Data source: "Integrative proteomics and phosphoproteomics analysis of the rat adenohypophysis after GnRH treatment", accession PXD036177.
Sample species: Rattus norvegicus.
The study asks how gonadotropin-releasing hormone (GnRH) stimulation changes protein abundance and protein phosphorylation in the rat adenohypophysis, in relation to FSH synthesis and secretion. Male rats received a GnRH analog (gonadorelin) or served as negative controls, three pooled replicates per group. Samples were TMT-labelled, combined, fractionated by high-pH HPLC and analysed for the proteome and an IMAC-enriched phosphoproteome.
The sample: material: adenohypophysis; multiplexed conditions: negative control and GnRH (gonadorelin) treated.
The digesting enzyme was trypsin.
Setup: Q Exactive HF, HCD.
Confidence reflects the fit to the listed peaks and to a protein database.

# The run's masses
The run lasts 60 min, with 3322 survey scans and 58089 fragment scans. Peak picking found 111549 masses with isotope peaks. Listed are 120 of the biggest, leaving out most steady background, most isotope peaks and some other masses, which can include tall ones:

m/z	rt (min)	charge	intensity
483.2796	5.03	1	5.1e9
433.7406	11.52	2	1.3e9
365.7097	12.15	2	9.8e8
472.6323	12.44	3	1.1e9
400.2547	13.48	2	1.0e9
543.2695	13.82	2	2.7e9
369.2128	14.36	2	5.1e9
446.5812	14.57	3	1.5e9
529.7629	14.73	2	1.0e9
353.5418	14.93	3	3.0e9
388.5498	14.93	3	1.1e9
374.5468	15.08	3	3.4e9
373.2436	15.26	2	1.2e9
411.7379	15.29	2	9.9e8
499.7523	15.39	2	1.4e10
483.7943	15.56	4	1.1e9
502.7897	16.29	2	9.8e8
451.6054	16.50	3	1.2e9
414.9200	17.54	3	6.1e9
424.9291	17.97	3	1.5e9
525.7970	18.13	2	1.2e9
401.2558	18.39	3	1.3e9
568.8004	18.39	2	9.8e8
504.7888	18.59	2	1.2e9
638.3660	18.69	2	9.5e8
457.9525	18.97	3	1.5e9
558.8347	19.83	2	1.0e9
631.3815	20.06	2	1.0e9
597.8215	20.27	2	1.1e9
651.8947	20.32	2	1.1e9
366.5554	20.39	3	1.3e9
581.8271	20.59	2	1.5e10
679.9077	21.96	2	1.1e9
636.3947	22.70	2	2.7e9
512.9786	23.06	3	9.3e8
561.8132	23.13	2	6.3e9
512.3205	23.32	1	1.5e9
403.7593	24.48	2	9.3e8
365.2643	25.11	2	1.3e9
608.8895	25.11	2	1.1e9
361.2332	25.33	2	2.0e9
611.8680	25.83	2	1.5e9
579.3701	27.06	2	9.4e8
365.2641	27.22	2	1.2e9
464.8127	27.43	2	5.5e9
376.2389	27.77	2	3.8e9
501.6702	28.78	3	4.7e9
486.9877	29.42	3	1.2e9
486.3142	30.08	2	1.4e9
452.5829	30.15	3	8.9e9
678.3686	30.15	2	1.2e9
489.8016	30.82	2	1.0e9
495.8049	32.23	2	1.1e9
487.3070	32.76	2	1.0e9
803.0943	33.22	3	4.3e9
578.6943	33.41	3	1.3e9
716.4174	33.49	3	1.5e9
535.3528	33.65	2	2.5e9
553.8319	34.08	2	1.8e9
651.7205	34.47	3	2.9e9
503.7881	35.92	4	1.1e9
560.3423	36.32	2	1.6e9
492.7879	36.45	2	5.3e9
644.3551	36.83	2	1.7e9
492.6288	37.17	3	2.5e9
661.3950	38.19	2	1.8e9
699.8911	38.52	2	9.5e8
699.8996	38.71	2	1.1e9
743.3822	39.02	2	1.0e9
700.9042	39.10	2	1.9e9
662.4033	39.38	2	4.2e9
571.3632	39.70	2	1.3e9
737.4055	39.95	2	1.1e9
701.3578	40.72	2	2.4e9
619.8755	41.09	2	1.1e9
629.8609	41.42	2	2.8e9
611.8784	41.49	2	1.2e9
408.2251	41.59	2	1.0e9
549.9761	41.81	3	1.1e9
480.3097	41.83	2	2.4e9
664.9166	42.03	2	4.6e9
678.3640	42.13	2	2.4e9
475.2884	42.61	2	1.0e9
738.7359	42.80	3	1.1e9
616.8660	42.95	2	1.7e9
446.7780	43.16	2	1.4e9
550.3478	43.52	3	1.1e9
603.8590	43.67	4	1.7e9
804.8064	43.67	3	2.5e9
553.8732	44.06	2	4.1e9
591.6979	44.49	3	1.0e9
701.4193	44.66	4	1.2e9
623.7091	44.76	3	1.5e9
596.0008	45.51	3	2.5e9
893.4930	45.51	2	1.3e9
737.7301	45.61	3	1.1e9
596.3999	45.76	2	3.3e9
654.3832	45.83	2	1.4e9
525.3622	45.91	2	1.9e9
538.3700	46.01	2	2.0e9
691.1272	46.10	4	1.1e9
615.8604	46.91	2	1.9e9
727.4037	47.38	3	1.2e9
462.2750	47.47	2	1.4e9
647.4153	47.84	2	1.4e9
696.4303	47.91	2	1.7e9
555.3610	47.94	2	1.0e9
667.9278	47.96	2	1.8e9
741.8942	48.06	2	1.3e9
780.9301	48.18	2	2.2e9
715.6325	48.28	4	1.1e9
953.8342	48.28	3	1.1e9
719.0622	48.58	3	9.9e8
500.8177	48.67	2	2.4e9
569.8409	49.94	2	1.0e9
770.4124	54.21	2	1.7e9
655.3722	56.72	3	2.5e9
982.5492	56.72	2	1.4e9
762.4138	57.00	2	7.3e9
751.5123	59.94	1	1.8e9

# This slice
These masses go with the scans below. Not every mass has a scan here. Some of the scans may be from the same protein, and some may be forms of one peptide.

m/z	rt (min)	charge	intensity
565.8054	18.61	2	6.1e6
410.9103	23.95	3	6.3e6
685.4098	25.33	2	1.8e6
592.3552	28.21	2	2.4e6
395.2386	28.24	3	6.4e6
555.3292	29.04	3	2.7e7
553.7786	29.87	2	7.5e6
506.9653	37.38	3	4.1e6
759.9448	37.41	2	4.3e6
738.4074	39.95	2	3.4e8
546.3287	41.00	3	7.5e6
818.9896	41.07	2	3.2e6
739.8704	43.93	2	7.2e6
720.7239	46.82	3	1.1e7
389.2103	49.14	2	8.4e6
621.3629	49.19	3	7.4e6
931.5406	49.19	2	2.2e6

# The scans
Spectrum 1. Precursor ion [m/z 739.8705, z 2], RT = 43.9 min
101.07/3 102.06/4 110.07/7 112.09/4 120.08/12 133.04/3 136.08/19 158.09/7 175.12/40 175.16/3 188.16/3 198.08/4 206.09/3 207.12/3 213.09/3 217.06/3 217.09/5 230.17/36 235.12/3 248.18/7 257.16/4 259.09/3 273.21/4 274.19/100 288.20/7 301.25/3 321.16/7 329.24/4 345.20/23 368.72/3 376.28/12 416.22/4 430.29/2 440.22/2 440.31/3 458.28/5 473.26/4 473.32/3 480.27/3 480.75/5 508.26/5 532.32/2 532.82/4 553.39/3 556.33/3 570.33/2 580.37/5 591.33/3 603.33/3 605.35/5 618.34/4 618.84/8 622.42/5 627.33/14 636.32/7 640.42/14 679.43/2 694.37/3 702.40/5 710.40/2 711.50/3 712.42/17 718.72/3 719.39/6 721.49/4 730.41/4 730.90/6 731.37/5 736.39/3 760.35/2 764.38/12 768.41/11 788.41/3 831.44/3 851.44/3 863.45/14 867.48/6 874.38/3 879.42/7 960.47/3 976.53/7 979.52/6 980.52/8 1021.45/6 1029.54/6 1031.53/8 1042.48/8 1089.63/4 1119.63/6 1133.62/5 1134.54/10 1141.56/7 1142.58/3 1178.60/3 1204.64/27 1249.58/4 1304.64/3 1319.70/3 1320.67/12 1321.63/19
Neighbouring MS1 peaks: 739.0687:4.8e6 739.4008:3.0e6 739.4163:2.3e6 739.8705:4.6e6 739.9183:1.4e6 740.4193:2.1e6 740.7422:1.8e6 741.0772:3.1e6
Identified fragments: 175.12 is y1; 760.35 is y5; 874.38 is y6; 1021.45 is y7; 1134.54 is y8; 345.20 is b1; 458.28 is b2; 605.35 is b3; 719.39 is b4; 879.42 is b5; 1042.48 is b6; 1141.56 is b7; 158.09 is y1-NH3; 321.16 is y2-NH3; 430.29 is a2; 851.44 is a5; 112.09 is imm. R-NH3; 120.08 is imm. F; 133.04 is imm. C(cam); 136.08 is imm. Y; 230.17 is tag ion
Best hit: [+229.1629]-DLFNC[+57.0215]YVYR
Probability: 0.99
Apparently also in the isolation window: [+229.1629]-DYQQVLLDVR/2 at m/z 739.42, with 274.19 is y2; 508.26 is b2; 636.32 is b3; 764.38 is b4; 863.45 is b5; 976.53 is b6; 1204.64 is b8

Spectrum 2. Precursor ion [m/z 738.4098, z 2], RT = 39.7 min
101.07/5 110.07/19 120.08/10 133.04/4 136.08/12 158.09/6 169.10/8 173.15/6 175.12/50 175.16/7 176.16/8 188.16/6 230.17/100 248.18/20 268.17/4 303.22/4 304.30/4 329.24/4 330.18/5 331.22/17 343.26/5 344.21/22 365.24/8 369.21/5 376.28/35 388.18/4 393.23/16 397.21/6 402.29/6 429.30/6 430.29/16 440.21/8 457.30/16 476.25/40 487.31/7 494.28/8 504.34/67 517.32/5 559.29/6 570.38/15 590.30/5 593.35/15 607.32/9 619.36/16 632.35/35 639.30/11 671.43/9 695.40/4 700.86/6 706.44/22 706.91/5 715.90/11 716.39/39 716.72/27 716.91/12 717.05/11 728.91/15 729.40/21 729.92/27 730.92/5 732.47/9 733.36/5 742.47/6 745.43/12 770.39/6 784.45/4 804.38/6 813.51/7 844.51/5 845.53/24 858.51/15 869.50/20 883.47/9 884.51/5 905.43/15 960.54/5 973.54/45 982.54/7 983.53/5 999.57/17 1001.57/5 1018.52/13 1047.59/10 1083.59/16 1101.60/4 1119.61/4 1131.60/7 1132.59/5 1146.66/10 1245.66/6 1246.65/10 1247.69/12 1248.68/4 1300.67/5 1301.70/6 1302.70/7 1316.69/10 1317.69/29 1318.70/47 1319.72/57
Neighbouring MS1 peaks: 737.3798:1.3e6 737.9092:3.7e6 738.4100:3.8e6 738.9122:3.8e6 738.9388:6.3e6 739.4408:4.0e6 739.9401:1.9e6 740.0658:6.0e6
Identified fragments: 175.12 is y1; 607.32 is y5; 770.39 is y6; 883.47 is y7; 982.54 is y8; 1083.59 is y9; 393.23 is b1; 494.28 is b2; 593.35 is b3; 706.44 is b4; 869.50 is b5; 1301.70 is b9; 158.09 is y1-NH3; 330.18 is y3-NH3; 590.30 is y5-NH3; 365.24 is a1; 729.40 is p-H2O^2; 136.08 is imm. Y; 230.17 is tag ion; 1302.70 is b9 isotope
Best hit: [+229.1629]-YTVIYPYTAR
Probability: 0.99
Apparently also in the isolation window: [+229.1629]-TVSDLIDQK[+229.1629]/2 at m/z 738.94, with 376.28 is y1; 430.29 is b2; 504.34 is y2; 517.32 is b3; 619.36 is y3; 632.35 is b4; 745.43 is b5; 845.53 is y5; 858.51 is b6; 973.54 is b7; 1047.59 is y7; 1101.60 is b8; 1146.66 is y8

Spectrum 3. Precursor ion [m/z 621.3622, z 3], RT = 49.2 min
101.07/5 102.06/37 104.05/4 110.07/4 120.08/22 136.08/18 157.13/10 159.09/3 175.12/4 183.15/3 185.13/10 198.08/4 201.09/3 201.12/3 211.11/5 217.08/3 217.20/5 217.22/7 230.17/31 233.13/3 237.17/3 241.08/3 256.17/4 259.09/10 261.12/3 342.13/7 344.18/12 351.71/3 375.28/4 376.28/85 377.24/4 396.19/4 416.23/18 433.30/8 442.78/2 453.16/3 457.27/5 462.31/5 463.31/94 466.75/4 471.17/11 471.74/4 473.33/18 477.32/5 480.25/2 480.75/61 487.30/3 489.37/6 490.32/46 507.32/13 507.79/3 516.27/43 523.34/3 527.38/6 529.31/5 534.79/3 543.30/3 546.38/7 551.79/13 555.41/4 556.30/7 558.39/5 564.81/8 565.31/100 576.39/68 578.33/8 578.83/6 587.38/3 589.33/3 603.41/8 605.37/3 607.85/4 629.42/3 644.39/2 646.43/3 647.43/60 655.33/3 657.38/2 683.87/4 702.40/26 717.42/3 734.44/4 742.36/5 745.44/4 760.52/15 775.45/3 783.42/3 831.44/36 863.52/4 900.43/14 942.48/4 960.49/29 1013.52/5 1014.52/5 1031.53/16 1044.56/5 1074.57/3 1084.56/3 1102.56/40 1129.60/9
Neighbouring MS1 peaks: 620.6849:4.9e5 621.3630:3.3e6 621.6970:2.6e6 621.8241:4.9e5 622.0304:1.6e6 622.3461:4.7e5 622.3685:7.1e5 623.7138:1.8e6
Identified fragments: 376.28 is y1; 463.31 is y2; 576.39 is y3; 647.43 is y4; 760.52 is y5; 377.24 is b1; 490.32 is b2; 587.38 is b3; 702.40 is b4; 831.44 is b5; 960.49 is b6; 1031.53 is b7; 1102.56 is b8; 558.39 is y3-H2O; 629.42 is y4-H2O; 942.48 is b6-H2O; 1013.52 is b7-H2O; 1084.56 is b8-H2O; 1074.57 is a8; 157.13 is int(AL-CO); 185.13 is int(AL); 201.09 is int(EA); 201.12 is int(LS); 241.08 is int(EE-H2O); 256.17 is int(AAL); 259.09 is int(EE); 342.13 is int(PDE); 471.17 is int(PDEE); 102.06 is imm. E; 120.08 is imm. F; 230.17 is tag ion; 1014.52 is b7-H2O isotope
Best hit: [+229.1629]-FLPDEEAALALSK[+229.1629]
Probability: 0.99

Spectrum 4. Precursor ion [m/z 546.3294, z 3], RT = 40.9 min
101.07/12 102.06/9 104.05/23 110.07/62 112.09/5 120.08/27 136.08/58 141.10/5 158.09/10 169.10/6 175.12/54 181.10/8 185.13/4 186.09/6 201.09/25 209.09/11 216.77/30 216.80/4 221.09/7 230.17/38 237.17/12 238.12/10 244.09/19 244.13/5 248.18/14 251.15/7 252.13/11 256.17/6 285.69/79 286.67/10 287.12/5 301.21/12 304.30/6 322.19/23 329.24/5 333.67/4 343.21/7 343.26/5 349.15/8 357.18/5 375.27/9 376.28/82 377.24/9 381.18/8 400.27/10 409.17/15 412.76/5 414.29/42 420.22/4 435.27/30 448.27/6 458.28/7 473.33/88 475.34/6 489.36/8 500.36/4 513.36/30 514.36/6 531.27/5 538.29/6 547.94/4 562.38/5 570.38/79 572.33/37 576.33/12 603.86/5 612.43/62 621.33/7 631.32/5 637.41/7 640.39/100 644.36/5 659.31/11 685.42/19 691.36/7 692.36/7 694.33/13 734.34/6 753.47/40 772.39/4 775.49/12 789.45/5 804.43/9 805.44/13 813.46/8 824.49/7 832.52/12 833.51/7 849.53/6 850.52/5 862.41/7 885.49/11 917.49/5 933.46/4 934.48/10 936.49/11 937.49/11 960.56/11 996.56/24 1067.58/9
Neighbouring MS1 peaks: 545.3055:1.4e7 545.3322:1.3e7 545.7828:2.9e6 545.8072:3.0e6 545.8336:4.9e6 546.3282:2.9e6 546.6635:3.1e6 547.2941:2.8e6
Identified fragments: 376.28 is y1; 473.33 is y2; 237.17 is y2^2; 570.38 is y3; 285.69 is y3^2; 813.46 is y6; 301.21 is b1; 414.29 is b2; 640.39 is b4; 753.47 is b5; 996.56 is b8; 244.09 is int(AGD); 357.18 is int(LAGD); 381.18 is int(DAPP); 102.06 is imm. E; 230.17 is tag ion
Best hit: [+229.1629]-ALPELAGDAPPK[+229.1629]
Probability: 0.99

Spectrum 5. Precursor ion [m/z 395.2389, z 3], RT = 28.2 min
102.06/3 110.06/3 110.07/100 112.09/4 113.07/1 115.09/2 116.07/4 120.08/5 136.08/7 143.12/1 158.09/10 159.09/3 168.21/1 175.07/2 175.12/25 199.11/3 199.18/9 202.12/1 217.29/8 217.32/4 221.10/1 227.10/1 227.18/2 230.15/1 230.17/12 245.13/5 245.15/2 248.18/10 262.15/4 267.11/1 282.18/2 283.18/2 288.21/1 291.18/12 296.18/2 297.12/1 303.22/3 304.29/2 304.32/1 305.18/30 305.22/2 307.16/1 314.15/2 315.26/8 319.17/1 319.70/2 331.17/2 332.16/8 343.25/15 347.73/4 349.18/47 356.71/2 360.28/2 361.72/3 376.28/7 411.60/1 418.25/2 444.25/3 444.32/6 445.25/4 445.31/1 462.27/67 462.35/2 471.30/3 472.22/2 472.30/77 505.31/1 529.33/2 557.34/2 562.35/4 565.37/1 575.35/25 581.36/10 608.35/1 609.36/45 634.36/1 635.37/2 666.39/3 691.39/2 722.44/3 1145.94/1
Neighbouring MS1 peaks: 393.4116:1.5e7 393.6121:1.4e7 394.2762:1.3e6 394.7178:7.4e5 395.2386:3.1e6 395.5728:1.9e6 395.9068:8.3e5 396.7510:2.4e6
Identified fragments: 175.12 is y1; 262.15 is y2; 349.18 is y3; 462.27 is y4; 575.35 is y5; 356.71 is y6^2; 343.25 is b1; 472.30 is b2; 609.36 is b3; 305.18 is b3^2; 722.44 is b4; 361.72 is b4^2; 158.09 is y1-NH3; 245.13 is y2-NH3; 331.17 is y3-H2O; 332.16 is y3-NH3; 445.25 is y4-NH3; 557.34 is y5-H2O; 296.18 is b3-H2O^2; 315.26 is a1; 581.36 is a3; 175.07 is int(SS); 199.18 is int(LI-CO); 227.18 is int(LI); 267.11 is int(EH); 102.06 is imm. E; 110.07 is imm. H; 112.09 is imm. R-NH3; 230.17 is tag ion
Best hit: [+229.1629]-IEHLISSR
Probability: 0.99

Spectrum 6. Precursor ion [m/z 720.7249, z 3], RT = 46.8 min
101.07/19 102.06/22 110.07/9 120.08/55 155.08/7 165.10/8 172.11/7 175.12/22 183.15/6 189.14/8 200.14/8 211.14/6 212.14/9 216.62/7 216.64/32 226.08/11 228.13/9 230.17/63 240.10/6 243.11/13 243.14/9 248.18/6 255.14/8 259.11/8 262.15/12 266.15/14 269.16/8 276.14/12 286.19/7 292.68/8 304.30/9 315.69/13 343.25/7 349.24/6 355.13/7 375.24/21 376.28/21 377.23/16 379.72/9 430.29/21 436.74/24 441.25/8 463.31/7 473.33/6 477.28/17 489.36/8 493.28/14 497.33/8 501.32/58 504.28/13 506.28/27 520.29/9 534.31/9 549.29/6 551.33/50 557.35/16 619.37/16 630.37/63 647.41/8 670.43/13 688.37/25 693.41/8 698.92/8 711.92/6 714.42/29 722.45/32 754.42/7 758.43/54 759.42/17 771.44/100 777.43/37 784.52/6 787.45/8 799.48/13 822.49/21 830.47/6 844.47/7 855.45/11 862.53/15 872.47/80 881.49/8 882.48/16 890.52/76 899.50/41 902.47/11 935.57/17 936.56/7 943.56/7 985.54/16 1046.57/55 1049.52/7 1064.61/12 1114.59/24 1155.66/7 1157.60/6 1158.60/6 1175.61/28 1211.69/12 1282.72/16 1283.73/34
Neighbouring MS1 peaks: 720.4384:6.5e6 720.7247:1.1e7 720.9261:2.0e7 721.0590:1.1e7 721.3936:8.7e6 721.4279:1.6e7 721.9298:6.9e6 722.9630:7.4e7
Identified fragments: 175.12 is y1; 262.15 is y2; 375.24 is y3; 504.28 is y4; 714.42 is y6; 771.44 is y7; 899.50 is y8; 1046.57 is y9; 1175.61 is y10; 430.29 is b2; 501.32 is b3; 630.37 is b4; 758.43 is b5; 872.47 is b6; 1114.59 is b8; 881.49 is y8-H2O; 882.48 is y8-NH3; 441.25 is y8-H2O^2; 1157.60 is y10-H2O; 855.45 is b6-NH3; 473.33 is a3; 844.47 is a6; 155.08 is int(GP); 183.15 is int(PL-CO); 200.14 is int(NL-CO); 211.14 is int(PL); 228.13 is int(NL); 243.11 is int(QN); 243.14 is int(LE); 276.14 is int(FQ); 101.07 is imm. Q; 102.06 is imm. E; 120.08 is imm. F; 230.17 is tag ion; 1158.60 is y10-H2O isotope
Best hit: [+229.1629]-SLAEQNLEFQGPLEISR
Probability: 0.99

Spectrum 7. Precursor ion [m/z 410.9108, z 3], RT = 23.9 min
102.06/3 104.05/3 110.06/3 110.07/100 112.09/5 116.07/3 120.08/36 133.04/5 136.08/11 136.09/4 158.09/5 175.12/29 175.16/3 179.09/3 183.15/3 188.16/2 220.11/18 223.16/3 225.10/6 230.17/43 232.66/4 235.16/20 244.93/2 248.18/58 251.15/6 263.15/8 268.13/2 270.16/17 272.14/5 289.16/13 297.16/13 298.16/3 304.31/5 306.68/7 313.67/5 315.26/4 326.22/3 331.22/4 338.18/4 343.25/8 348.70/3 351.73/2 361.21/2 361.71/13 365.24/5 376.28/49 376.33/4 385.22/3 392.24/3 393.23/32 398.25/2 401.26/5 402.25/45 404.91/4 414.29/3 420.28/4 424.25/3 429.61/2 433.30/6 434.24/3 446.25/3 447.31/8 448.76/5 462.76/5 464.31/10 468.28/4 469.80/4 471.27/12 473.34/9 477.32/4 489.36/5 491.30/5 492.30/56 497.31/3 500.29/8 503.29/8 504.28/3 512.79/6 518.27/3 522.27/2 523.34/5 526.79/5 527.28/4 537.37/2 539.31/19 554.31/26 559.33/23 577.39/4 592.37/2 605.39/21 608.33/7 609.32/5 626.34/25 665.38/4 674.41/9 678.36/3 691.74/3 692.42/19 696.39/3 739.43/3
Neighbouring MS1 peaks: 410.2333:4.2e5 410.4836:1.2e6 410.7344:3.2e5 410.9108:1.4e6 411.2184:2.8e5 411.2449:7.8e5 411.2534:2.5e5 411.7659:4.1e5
Identified fragments: 175.12 is y1; 289.16 is y2; 402.25 is y3; 539.31 is y4; 270.16 is y4^2; 626.34 is y5; 313.67 is y5^2; 739.43 is y6; 393.23 is b1; 492.30 is b2; 605.39 is b3; 692.42 is b4; 158.09 is y1-NH3; 272.14 is y2-NH3; 385.22 is y3-NH3; 522.27 is y4-NH3; 608.33 is y5-H2O; 361.21 is y6-H2O^2; 361.71 is y6-NH3^2; 674.41 is b4-H2O; 365.24 is a1; 464.31 is a2; 577.39 is a3; 404.91 is p-H2O^3; 223.16 is int(HL-CO); 225.10 is int(SH); 251.15 is int(HL); 338.18 is int(ISH); 110.07 is imm. H; 112.09 is imm. R-NH3; 136.08 is imm. Y; 230.17 is tag ion
Best hit: [+229.1629]-YVISHLNR
Probability: 0.99

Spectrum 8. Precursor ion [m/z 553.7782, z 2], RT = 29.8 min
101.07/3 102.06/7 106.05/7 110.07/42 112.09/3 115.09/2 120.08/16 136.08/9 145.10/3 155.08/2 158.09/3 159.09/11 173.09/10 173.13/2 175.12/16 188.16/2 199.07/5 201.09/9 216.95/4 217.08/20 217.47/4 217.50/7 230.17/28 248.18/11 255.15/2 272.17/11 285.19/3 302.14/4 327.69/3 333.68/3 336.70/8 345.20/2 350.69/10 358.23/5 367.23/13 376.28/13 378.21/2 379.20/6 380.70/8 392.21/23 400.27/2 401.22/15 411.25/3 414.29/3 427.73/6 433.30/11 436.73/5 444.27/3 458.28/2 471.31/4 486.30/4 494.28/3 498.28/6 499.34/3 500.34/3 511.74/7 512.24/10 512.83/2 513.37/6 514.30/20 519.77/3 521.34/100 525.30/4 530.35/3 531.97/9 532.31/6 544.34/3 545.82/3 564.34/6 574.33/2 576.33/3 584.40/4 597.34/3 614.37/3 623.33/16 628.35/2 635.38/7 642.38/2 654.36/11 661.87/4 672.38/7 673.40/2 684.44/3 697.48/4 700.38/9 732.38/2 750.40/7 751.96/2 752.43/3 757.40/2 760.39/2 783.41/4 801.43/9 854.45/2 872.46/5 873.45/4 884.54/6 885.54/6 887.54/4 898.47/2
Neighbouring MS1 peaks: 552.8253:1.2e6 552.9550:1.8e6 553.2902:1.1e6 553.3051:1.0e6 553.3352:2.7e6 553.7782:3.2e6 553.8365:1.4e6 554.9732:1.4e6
Identified fragments: 106.05 is y1; 367.23 is b1; 514.30 is b2; 700.38 is b3; 801.43 is b4; 401.22 is b4^2; 872.46 is b5; 436.73 is b5^2; 217.08 is y2-H2O; 783.41 is b4-H2O; 392.21 is b4-H2O^2; 854.45 is b5-H2O; 427.73 is b5-H2O^2; 486.30 is a2; 672.38 is a3; 102.06 is imm. E; 110.07 is imm. H; 120.08 is imm. F; 159.09 is imm. W; 230.17 is tag ion
Best hit: [+229.1629]-HFWTAES
Probability: 0.98

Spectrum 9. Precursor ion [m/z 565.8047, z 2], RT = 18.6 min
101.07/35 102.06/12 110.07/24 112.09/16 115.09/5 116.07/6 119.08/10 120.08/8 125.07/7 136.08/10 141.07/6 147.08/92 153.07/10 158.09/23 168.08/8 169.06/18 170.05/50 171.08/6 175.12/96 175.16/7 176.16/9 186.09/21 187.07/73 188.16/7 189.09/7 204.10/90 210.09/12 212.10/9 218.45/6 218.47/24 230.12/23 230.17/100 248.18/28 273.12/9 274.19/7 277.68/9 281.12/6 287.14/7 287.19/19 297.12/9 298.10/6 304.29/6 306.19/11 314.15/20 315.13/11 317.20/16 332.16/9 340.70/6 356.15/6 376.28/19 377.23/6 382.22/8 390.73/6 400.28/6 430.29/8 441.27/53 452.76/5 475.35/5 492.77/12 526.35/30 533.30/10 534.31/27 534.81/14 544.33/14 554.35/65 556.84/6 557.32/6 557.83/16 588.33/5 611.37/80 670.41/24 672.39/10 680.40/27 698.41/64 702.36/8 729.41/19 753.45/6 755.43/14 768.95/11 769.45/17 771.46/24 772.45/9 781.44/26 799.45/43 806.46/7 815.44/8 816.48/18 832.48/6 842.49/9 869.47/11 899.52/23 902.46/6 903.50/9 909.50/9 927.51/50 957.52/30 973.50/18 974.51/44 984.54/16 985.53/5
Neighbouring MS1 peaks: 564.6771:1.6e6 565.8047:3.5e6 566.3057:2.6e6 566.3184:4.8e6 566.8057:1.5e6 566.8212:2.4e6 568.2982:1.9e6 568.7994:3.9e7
Identified fragments: 147.08 is y1; 204.10 is y2; 332.16 is y3; 287.19 is b1; 441.27 is b3; 554.35 is b4; 611.37 is b5; 698.41 is b6; 799.45 is b7; 927.51 is b8; 984.54 is b9; 186.09 is y2-H2O; 187.07 is y2-NH3; 314.15 is y3-H2O; 315.13 is y3-NH3; 680.40 is b6-H2O; 781.44 is b7-H2O; 909.50 is b8-H2O; 526.35 is a4; 670.41 is a6; 771.46 is a7; 899.52 is a8; 287.14 is int(TQG); 101.07 is imm. Q; 230.17 is tag ion
Best hit: [+229.1629]-GPGLGSTQGQ
Probability: 0.99

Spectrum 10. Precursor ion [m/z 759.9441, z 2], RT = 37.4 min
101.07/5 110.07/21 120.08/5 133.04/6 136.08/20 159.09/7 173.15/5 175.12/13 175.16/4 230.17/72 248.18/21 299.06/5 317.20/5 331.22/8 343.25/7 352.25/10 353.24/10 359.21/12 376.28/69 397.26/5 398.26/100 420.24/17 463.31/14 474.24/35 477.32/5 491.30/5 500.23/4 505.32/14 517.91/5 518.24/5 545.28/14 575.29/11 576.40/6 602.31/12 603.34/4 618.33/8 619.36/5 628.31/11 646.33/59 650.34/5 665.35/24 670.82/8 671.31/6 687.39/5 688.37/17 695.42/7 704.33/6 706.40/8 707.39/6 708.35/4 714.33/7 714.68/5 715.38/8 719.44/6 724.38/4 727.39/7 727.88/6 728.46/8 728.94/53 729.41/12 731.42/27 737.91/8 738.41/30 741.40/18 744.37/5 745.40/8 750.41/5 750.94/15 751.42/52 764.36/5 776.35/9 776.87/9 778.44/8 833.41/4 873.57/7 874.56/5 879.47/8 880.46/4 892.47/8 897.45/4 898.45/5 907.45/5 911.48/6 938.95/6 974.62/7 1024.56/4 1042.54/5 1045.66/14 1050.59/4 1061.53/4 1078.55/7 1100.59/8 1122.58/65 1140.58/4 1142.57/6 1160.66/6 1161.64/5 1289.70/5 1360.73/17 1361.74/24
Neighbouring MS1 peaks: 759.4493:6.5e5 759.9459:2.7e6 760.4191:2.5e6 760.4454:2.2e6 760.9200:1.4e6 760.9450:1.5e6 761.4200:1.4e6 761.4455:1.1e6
Identified fragments: 376.28 is y1; 463.31 is y2; 576.40 is y3; 873.57 is y6; 974.62 is y7; 1045.66 is y8; 1160.66 is y9; 359.21 is b1; 474.24 is b2; 545.28 is b3; 646.33 is b4; 628.31 is b4-H2O; 741.40 is b5-H2O; 331.22 is a1; 618.33 is a4; 750.94 is p-H2O^2; 751.42 is p-NH3^2; 230.17 is tag ion
Best hit: [+229.1629]-EDATLPSLSK[+229.1629]
Probability: 0.99

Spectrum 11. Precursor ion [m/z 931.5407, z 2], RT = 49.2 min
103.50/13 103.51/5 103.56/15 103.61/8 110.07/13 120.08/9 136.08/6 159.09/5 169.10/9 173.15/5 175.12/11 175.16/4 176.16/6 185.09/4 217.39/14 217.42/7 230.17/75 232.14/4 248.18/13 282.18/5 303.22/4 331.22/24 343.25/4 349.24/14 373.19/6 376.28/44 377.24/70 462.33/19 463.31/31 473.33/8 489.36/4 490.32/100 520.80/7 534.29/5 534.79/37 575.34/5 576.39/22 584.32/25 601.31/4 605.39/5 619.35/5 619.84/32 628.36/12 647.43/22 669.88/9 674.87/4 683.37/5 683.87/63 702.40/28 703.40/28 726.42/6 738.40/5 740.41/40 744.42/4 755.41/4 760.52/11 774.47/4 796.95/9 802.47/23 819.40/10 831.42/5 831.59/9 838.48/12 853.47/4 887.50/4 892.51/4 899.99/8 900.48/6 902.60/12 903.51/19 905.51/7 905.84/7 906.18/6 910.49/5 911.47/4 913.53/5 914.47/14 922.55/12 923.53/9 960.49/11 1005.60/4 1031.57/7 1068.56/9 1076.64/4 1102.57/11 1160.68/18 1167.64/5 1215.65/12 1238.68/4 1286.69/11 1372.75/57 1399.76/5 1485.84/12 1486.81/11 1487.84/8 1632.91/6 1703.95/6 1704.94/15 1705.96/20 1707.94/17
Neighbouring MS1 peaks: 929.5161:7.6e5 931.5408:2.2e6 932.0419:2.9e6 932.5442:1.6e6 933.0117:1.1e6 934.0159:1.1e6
Same neutral mass as scan 3, in a different charge state and at about the same time. Recurring here: that scan's b4, b6, b8, y1, y2, y3, y4 and y5.
Identified fragments: 376.28 is y1; 463.31 is y2; 576.39 is y3; 647.43 is y4; 760.52 is y5; 902.60 is y7; 1160.68 is y9; 1372.75 is y11; 1485.84 is y12; 377.24 is b1; 490.32 is b2; 702.40 is b4; 960.49 is b6; 1102.57 is b8; 1215.65 is b9; 1286.69 is b10; 1399.76 is b11; 1486.81 is b12; 349.24 is a1; 462.33 is a2; 922.55 is p-H2O^2; 120.08 is imm. F; 230.17 is tag ion
Best hit: [+229.1629]-FLPDEEAALALSK[+229.1629]
Probability: 0.99

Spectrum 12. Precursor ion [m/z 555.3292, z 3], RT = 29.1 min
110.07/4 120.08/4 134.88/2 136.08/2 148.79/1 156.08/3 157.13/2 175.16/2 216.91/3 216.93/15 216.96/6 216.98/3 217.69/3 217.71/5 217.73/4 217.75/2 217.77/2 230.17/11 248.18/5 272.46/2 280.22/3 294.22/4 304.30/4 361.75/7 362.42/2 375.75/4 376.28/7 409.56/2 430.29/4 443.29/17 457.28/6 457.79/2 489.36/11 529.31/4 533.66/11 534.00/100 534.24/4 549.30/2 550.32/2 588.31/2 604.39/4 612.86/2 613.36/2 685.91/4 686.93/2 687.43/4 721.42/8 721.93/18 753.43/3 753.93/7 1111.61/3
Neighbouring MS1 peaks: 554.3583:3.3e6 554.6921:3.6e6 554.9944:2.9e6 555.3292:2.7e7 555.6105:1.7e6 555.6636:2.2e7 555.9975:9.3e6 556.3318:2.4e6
Identified fragments: 376.28 is y1; 489.36 is y2; 604.39 is y3; 294.22 is b1^2; 375.75 is b2^2; 457.28 is b3^2; 588.31 is b5^2; 687.43 is y4-CH4SO; 1111.61 is b5-CH4SO; 534.00 is p-CH4SO^3; 136.08 is imm. Y; 230.17 is tag ion
Best hit: [+229.1629]-K[+229.1629]YYM[+15.9949]DLK[+229.1629]
Probability: 0.90

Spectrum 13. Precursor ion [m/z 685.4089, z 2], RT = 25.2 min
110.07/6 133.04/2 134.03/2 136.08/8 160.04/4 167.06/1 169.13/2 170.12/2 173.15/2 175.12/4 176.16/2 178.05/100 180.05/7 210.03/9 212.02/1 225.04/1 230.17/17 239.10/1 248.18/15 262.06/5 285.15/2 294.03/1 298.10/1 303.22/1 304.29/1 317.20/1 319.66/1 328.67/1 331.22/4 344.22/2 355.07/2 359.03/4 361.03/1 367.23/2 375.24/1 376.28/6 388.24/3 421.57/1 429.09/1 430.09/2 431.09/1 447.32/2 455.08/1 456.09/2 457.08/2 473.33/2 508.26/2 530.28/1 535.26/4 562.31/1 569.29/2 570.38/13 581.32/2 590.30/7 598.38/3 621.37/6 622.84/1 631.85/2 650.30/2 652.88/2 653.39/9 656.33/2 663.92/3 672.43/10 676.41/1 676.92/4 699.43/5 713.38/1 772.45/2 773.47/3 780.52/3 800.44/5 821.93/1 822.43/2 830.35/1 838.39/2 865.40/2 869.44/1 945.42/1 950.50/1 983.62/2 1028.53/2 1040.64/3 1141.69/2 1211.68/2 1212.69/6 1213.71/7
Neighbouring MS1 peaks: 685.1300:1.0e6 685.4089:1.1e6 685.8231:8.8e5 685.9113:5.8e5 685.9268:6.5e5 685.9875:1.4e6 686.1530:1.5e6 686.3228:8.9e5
Identified fragments: 376.28 is y1; 473.33 is y2; 570.38 is y3; 780.52 is y5; 317.20 is b1; 590.30 is b4; 800.44 is b6; 562.31 is a4; 676.41 is p-H2O^2; 230.17 is tag ion
Best hit: [+229.1629]-SSGEPLPPK[+229.1629]
Probability: 0.90
Apparently also in the isolation window: [+229.1629]-TGPITPQAK[+229.1629]/2 at m/z 685.93, with 388.24 is b2; 447.32 is y2; 598.38 is b4; 672.43 is y4; 699.43 is b5; 773.47 is y5; 1040.64 is y8

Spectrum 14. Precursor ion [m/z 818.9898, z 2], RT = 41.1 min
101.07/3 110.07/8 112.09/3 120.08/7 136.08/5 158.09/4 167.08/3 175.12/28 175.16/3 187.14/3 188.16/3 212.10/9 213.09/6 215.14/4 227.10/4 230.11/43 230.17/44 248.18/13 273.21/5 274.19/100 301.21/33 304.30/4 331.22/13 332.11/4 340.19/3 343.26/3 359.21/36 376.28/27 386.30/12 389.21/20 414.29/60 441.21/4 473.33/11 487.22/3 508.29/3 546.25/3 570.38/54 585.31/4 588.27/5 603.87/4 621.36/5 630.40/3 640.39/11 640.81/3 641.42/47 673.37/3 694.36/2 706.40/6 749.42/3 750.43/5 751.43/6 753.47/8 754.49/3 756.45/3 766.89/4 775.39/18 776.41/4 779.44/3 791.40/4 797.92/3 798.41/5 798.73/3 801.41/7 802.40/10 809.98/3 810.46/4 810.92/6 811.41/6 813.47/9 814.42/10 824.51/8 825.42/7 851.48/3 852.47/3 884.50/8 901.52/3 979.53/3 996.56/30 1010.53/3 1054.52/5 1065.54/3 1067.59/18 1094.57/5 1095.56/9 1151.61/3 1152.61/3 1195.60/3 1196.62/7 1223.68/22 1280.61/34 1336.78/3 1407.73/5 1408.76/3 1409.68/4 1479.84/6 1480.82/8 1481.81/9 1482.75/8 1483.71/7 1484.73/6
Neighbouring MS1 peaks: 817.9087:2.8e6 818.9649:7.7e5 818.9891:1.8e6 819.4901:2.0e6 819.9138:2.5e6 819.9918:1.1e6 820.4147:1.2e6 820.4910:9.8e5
Same neutral mass as scan 4, in a different charge state and at about the same time. Recurring here: that scan's b2, b4, b5, b8, y1, y2, y3 and y6.
Identified fragments: 376.28 is y1; 473.33 is y2; 570.38 is y3; 641.42 is y4; 756.45 is y5; 813.47 is y6; 884.50 is y7; 1223.68 is y10; 1336.78 is y11; 301.21 is b1; 414.29 is b2; 640.39 is b4; 753.47 is b5; 824.51 is b6; 996.56 is b8; 1067.59 is b9; 273.21 is a1; 386.30 is a2; 809.98 is p-H2O^2; 340.19 is int(LPE); 230.17 is tag ion
Best hit: [+229.1629]-ALPELAGDAPPK[+229.1629]
Probability: 0.99

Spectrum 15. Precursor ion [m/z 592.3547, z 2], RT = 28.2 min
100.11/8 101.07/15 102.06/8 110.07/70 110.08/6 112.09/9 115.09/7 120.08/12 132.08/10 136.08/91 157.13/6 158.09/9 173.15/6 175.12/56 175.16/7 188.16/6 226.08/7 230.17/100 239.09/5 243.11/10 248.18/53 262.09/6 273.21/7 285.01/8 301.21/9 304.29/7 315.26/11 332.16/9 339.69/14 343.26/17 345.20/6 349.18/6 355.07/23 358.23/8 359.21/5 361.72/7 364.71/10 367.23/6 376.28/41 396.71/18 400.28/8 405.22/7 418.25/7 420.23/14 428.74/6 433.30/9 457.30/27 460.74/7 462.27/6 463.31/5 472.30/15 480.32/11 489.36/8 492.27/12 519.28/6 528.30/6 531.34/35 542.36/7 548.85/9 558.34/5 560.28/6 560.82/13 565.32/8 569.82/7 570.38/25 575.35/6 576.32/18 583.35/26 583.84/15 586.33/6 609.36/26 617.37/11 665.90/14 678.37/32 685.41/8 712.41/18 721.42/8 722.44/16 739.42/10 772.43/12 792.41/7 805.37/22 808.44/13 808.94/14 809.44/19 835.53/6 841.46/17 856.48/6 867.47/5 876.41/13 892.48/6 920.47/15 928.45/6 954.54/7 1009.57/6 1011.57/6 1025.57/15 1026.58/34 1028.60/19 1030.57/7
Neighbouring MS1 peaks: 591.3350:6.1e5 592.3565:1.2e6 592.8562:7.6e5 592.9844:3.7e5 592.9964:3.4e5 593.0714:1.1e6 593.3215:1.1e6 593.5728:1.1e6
Same neutral mass as scan 5, in a different charge state and at about the same time. The peaks in common include scan 5's b2, b3, b4, b4^2, y1, y3, y4 and y5.
Identified fragments: 175.12 is y1; 349.18 is y3; 462.27 is y4; 575.35 is y5; 712.41 is y6; 841.46 is y7; 343.26 is b1; 472.30 is b2; 609.36 is b3; 722.44 is b4; 361.72 is b4^2; 835.53 is b5; 1009.57 is b7; 158.09 is y1-NH3; 332.16 is y3-NH3; 315.26 is a1; 583.35 is p-H2O^2; 583.84 is p-NH3^2; 102.06 is imm. E; 110.07 is imm. H; 112.09 is imm. R-NH3; 230.17 is tag ion
Best hit: [+229.1629]-IEHLISSR
Probability: 0.99

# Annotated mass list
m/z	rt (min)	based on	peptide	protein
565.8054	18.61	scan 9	[+229.1629]-GPGLGSTQGQ	RCG49429 (A6J305)
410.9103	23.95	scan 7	[+229.1629]-YVISHLNR	Arhgap35
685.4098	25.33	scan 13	[+229.1629]-SSGEPLPPK[+229.1629]	Sh3pxd2b
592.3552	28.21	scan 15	[+229.1629]-IEHLISSR	Arhgap35
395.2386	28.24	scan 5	[+229.1629]-IEHLISSR	Arhgap35
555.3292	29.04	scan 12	[+229.1629]-K[+229.1629]YYM[+15.9949]DLK[+229.1629]	RCG49429 (A6J305)
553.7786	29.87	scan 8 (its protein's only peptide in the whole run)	[+229.1629]-HFWTAES	Ubap2l (rests on one peptide)
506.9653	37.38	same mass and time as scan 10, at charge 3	[+229.1629]-EDATLPSLSK[+229.1629]	Arhgap35
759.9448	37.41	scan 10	[+229.1629]-EDATLPSLSK[+229.1629]	Arhgap35
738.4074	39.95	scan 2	[+229.1629]-YTVIYPYTAR	Sh3pxd2b
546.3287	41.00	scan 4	[+229.1629]-ALPELAGDAPPK[+229.1629]	Vps37c
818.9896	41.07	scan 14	[+229.1629]-ALPELAGDAPPK[+229.1629]	Vps37c
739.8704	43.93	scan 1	[+229.1629]-DLFNC[+57.0215]YVYR	Cul7
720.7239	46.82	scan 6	[+229.1629]-SLAEQNLEFQGPLEISR	Vps37c
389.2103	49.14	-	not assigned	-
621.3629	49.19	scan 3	[+229.1629]-FLPDEEAALALSK[+229.1629]	Cul7
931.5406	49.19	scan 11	[+229.1629]-FLPDEEAALALSK[+229.1629]	Cul7

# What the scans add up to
- Scans 1, 3 and 11: 2 peptides of Cullin-7 (Cul7, D3ZEF4). These scans cover residues 546-554 and 1005-1017 of its 1692 residues.
- Scans 2 and 13: 2 peptides of SH3 and PX domain-containing protein 2B (Sh3pxd2b, M0RCP2). These scans cover residues 254-263 and 306-314 of its 935 residues.
- Scans 4, 6 and 14: 2 peptides of Vacuolar protein sorting 37C (Yeast) (Predicted) (Vps37c, M0R461). These scans cover residues 48-64 and 162-173 of its 353 residues.
- Scans 5, 7, 10 and 15: 3 peptides of Rho GTPase-activating protein 35 (Arhgap35, P81128). These scans cover residues 570-577, 999-1008 and 1374-1381 of its 1499 residues.
- Scans 9 and 12: 2 peptides of RCG49429 (rCG_49429, A6J305). These scans cover residues 51-57 and 74-83 of its 219 residues.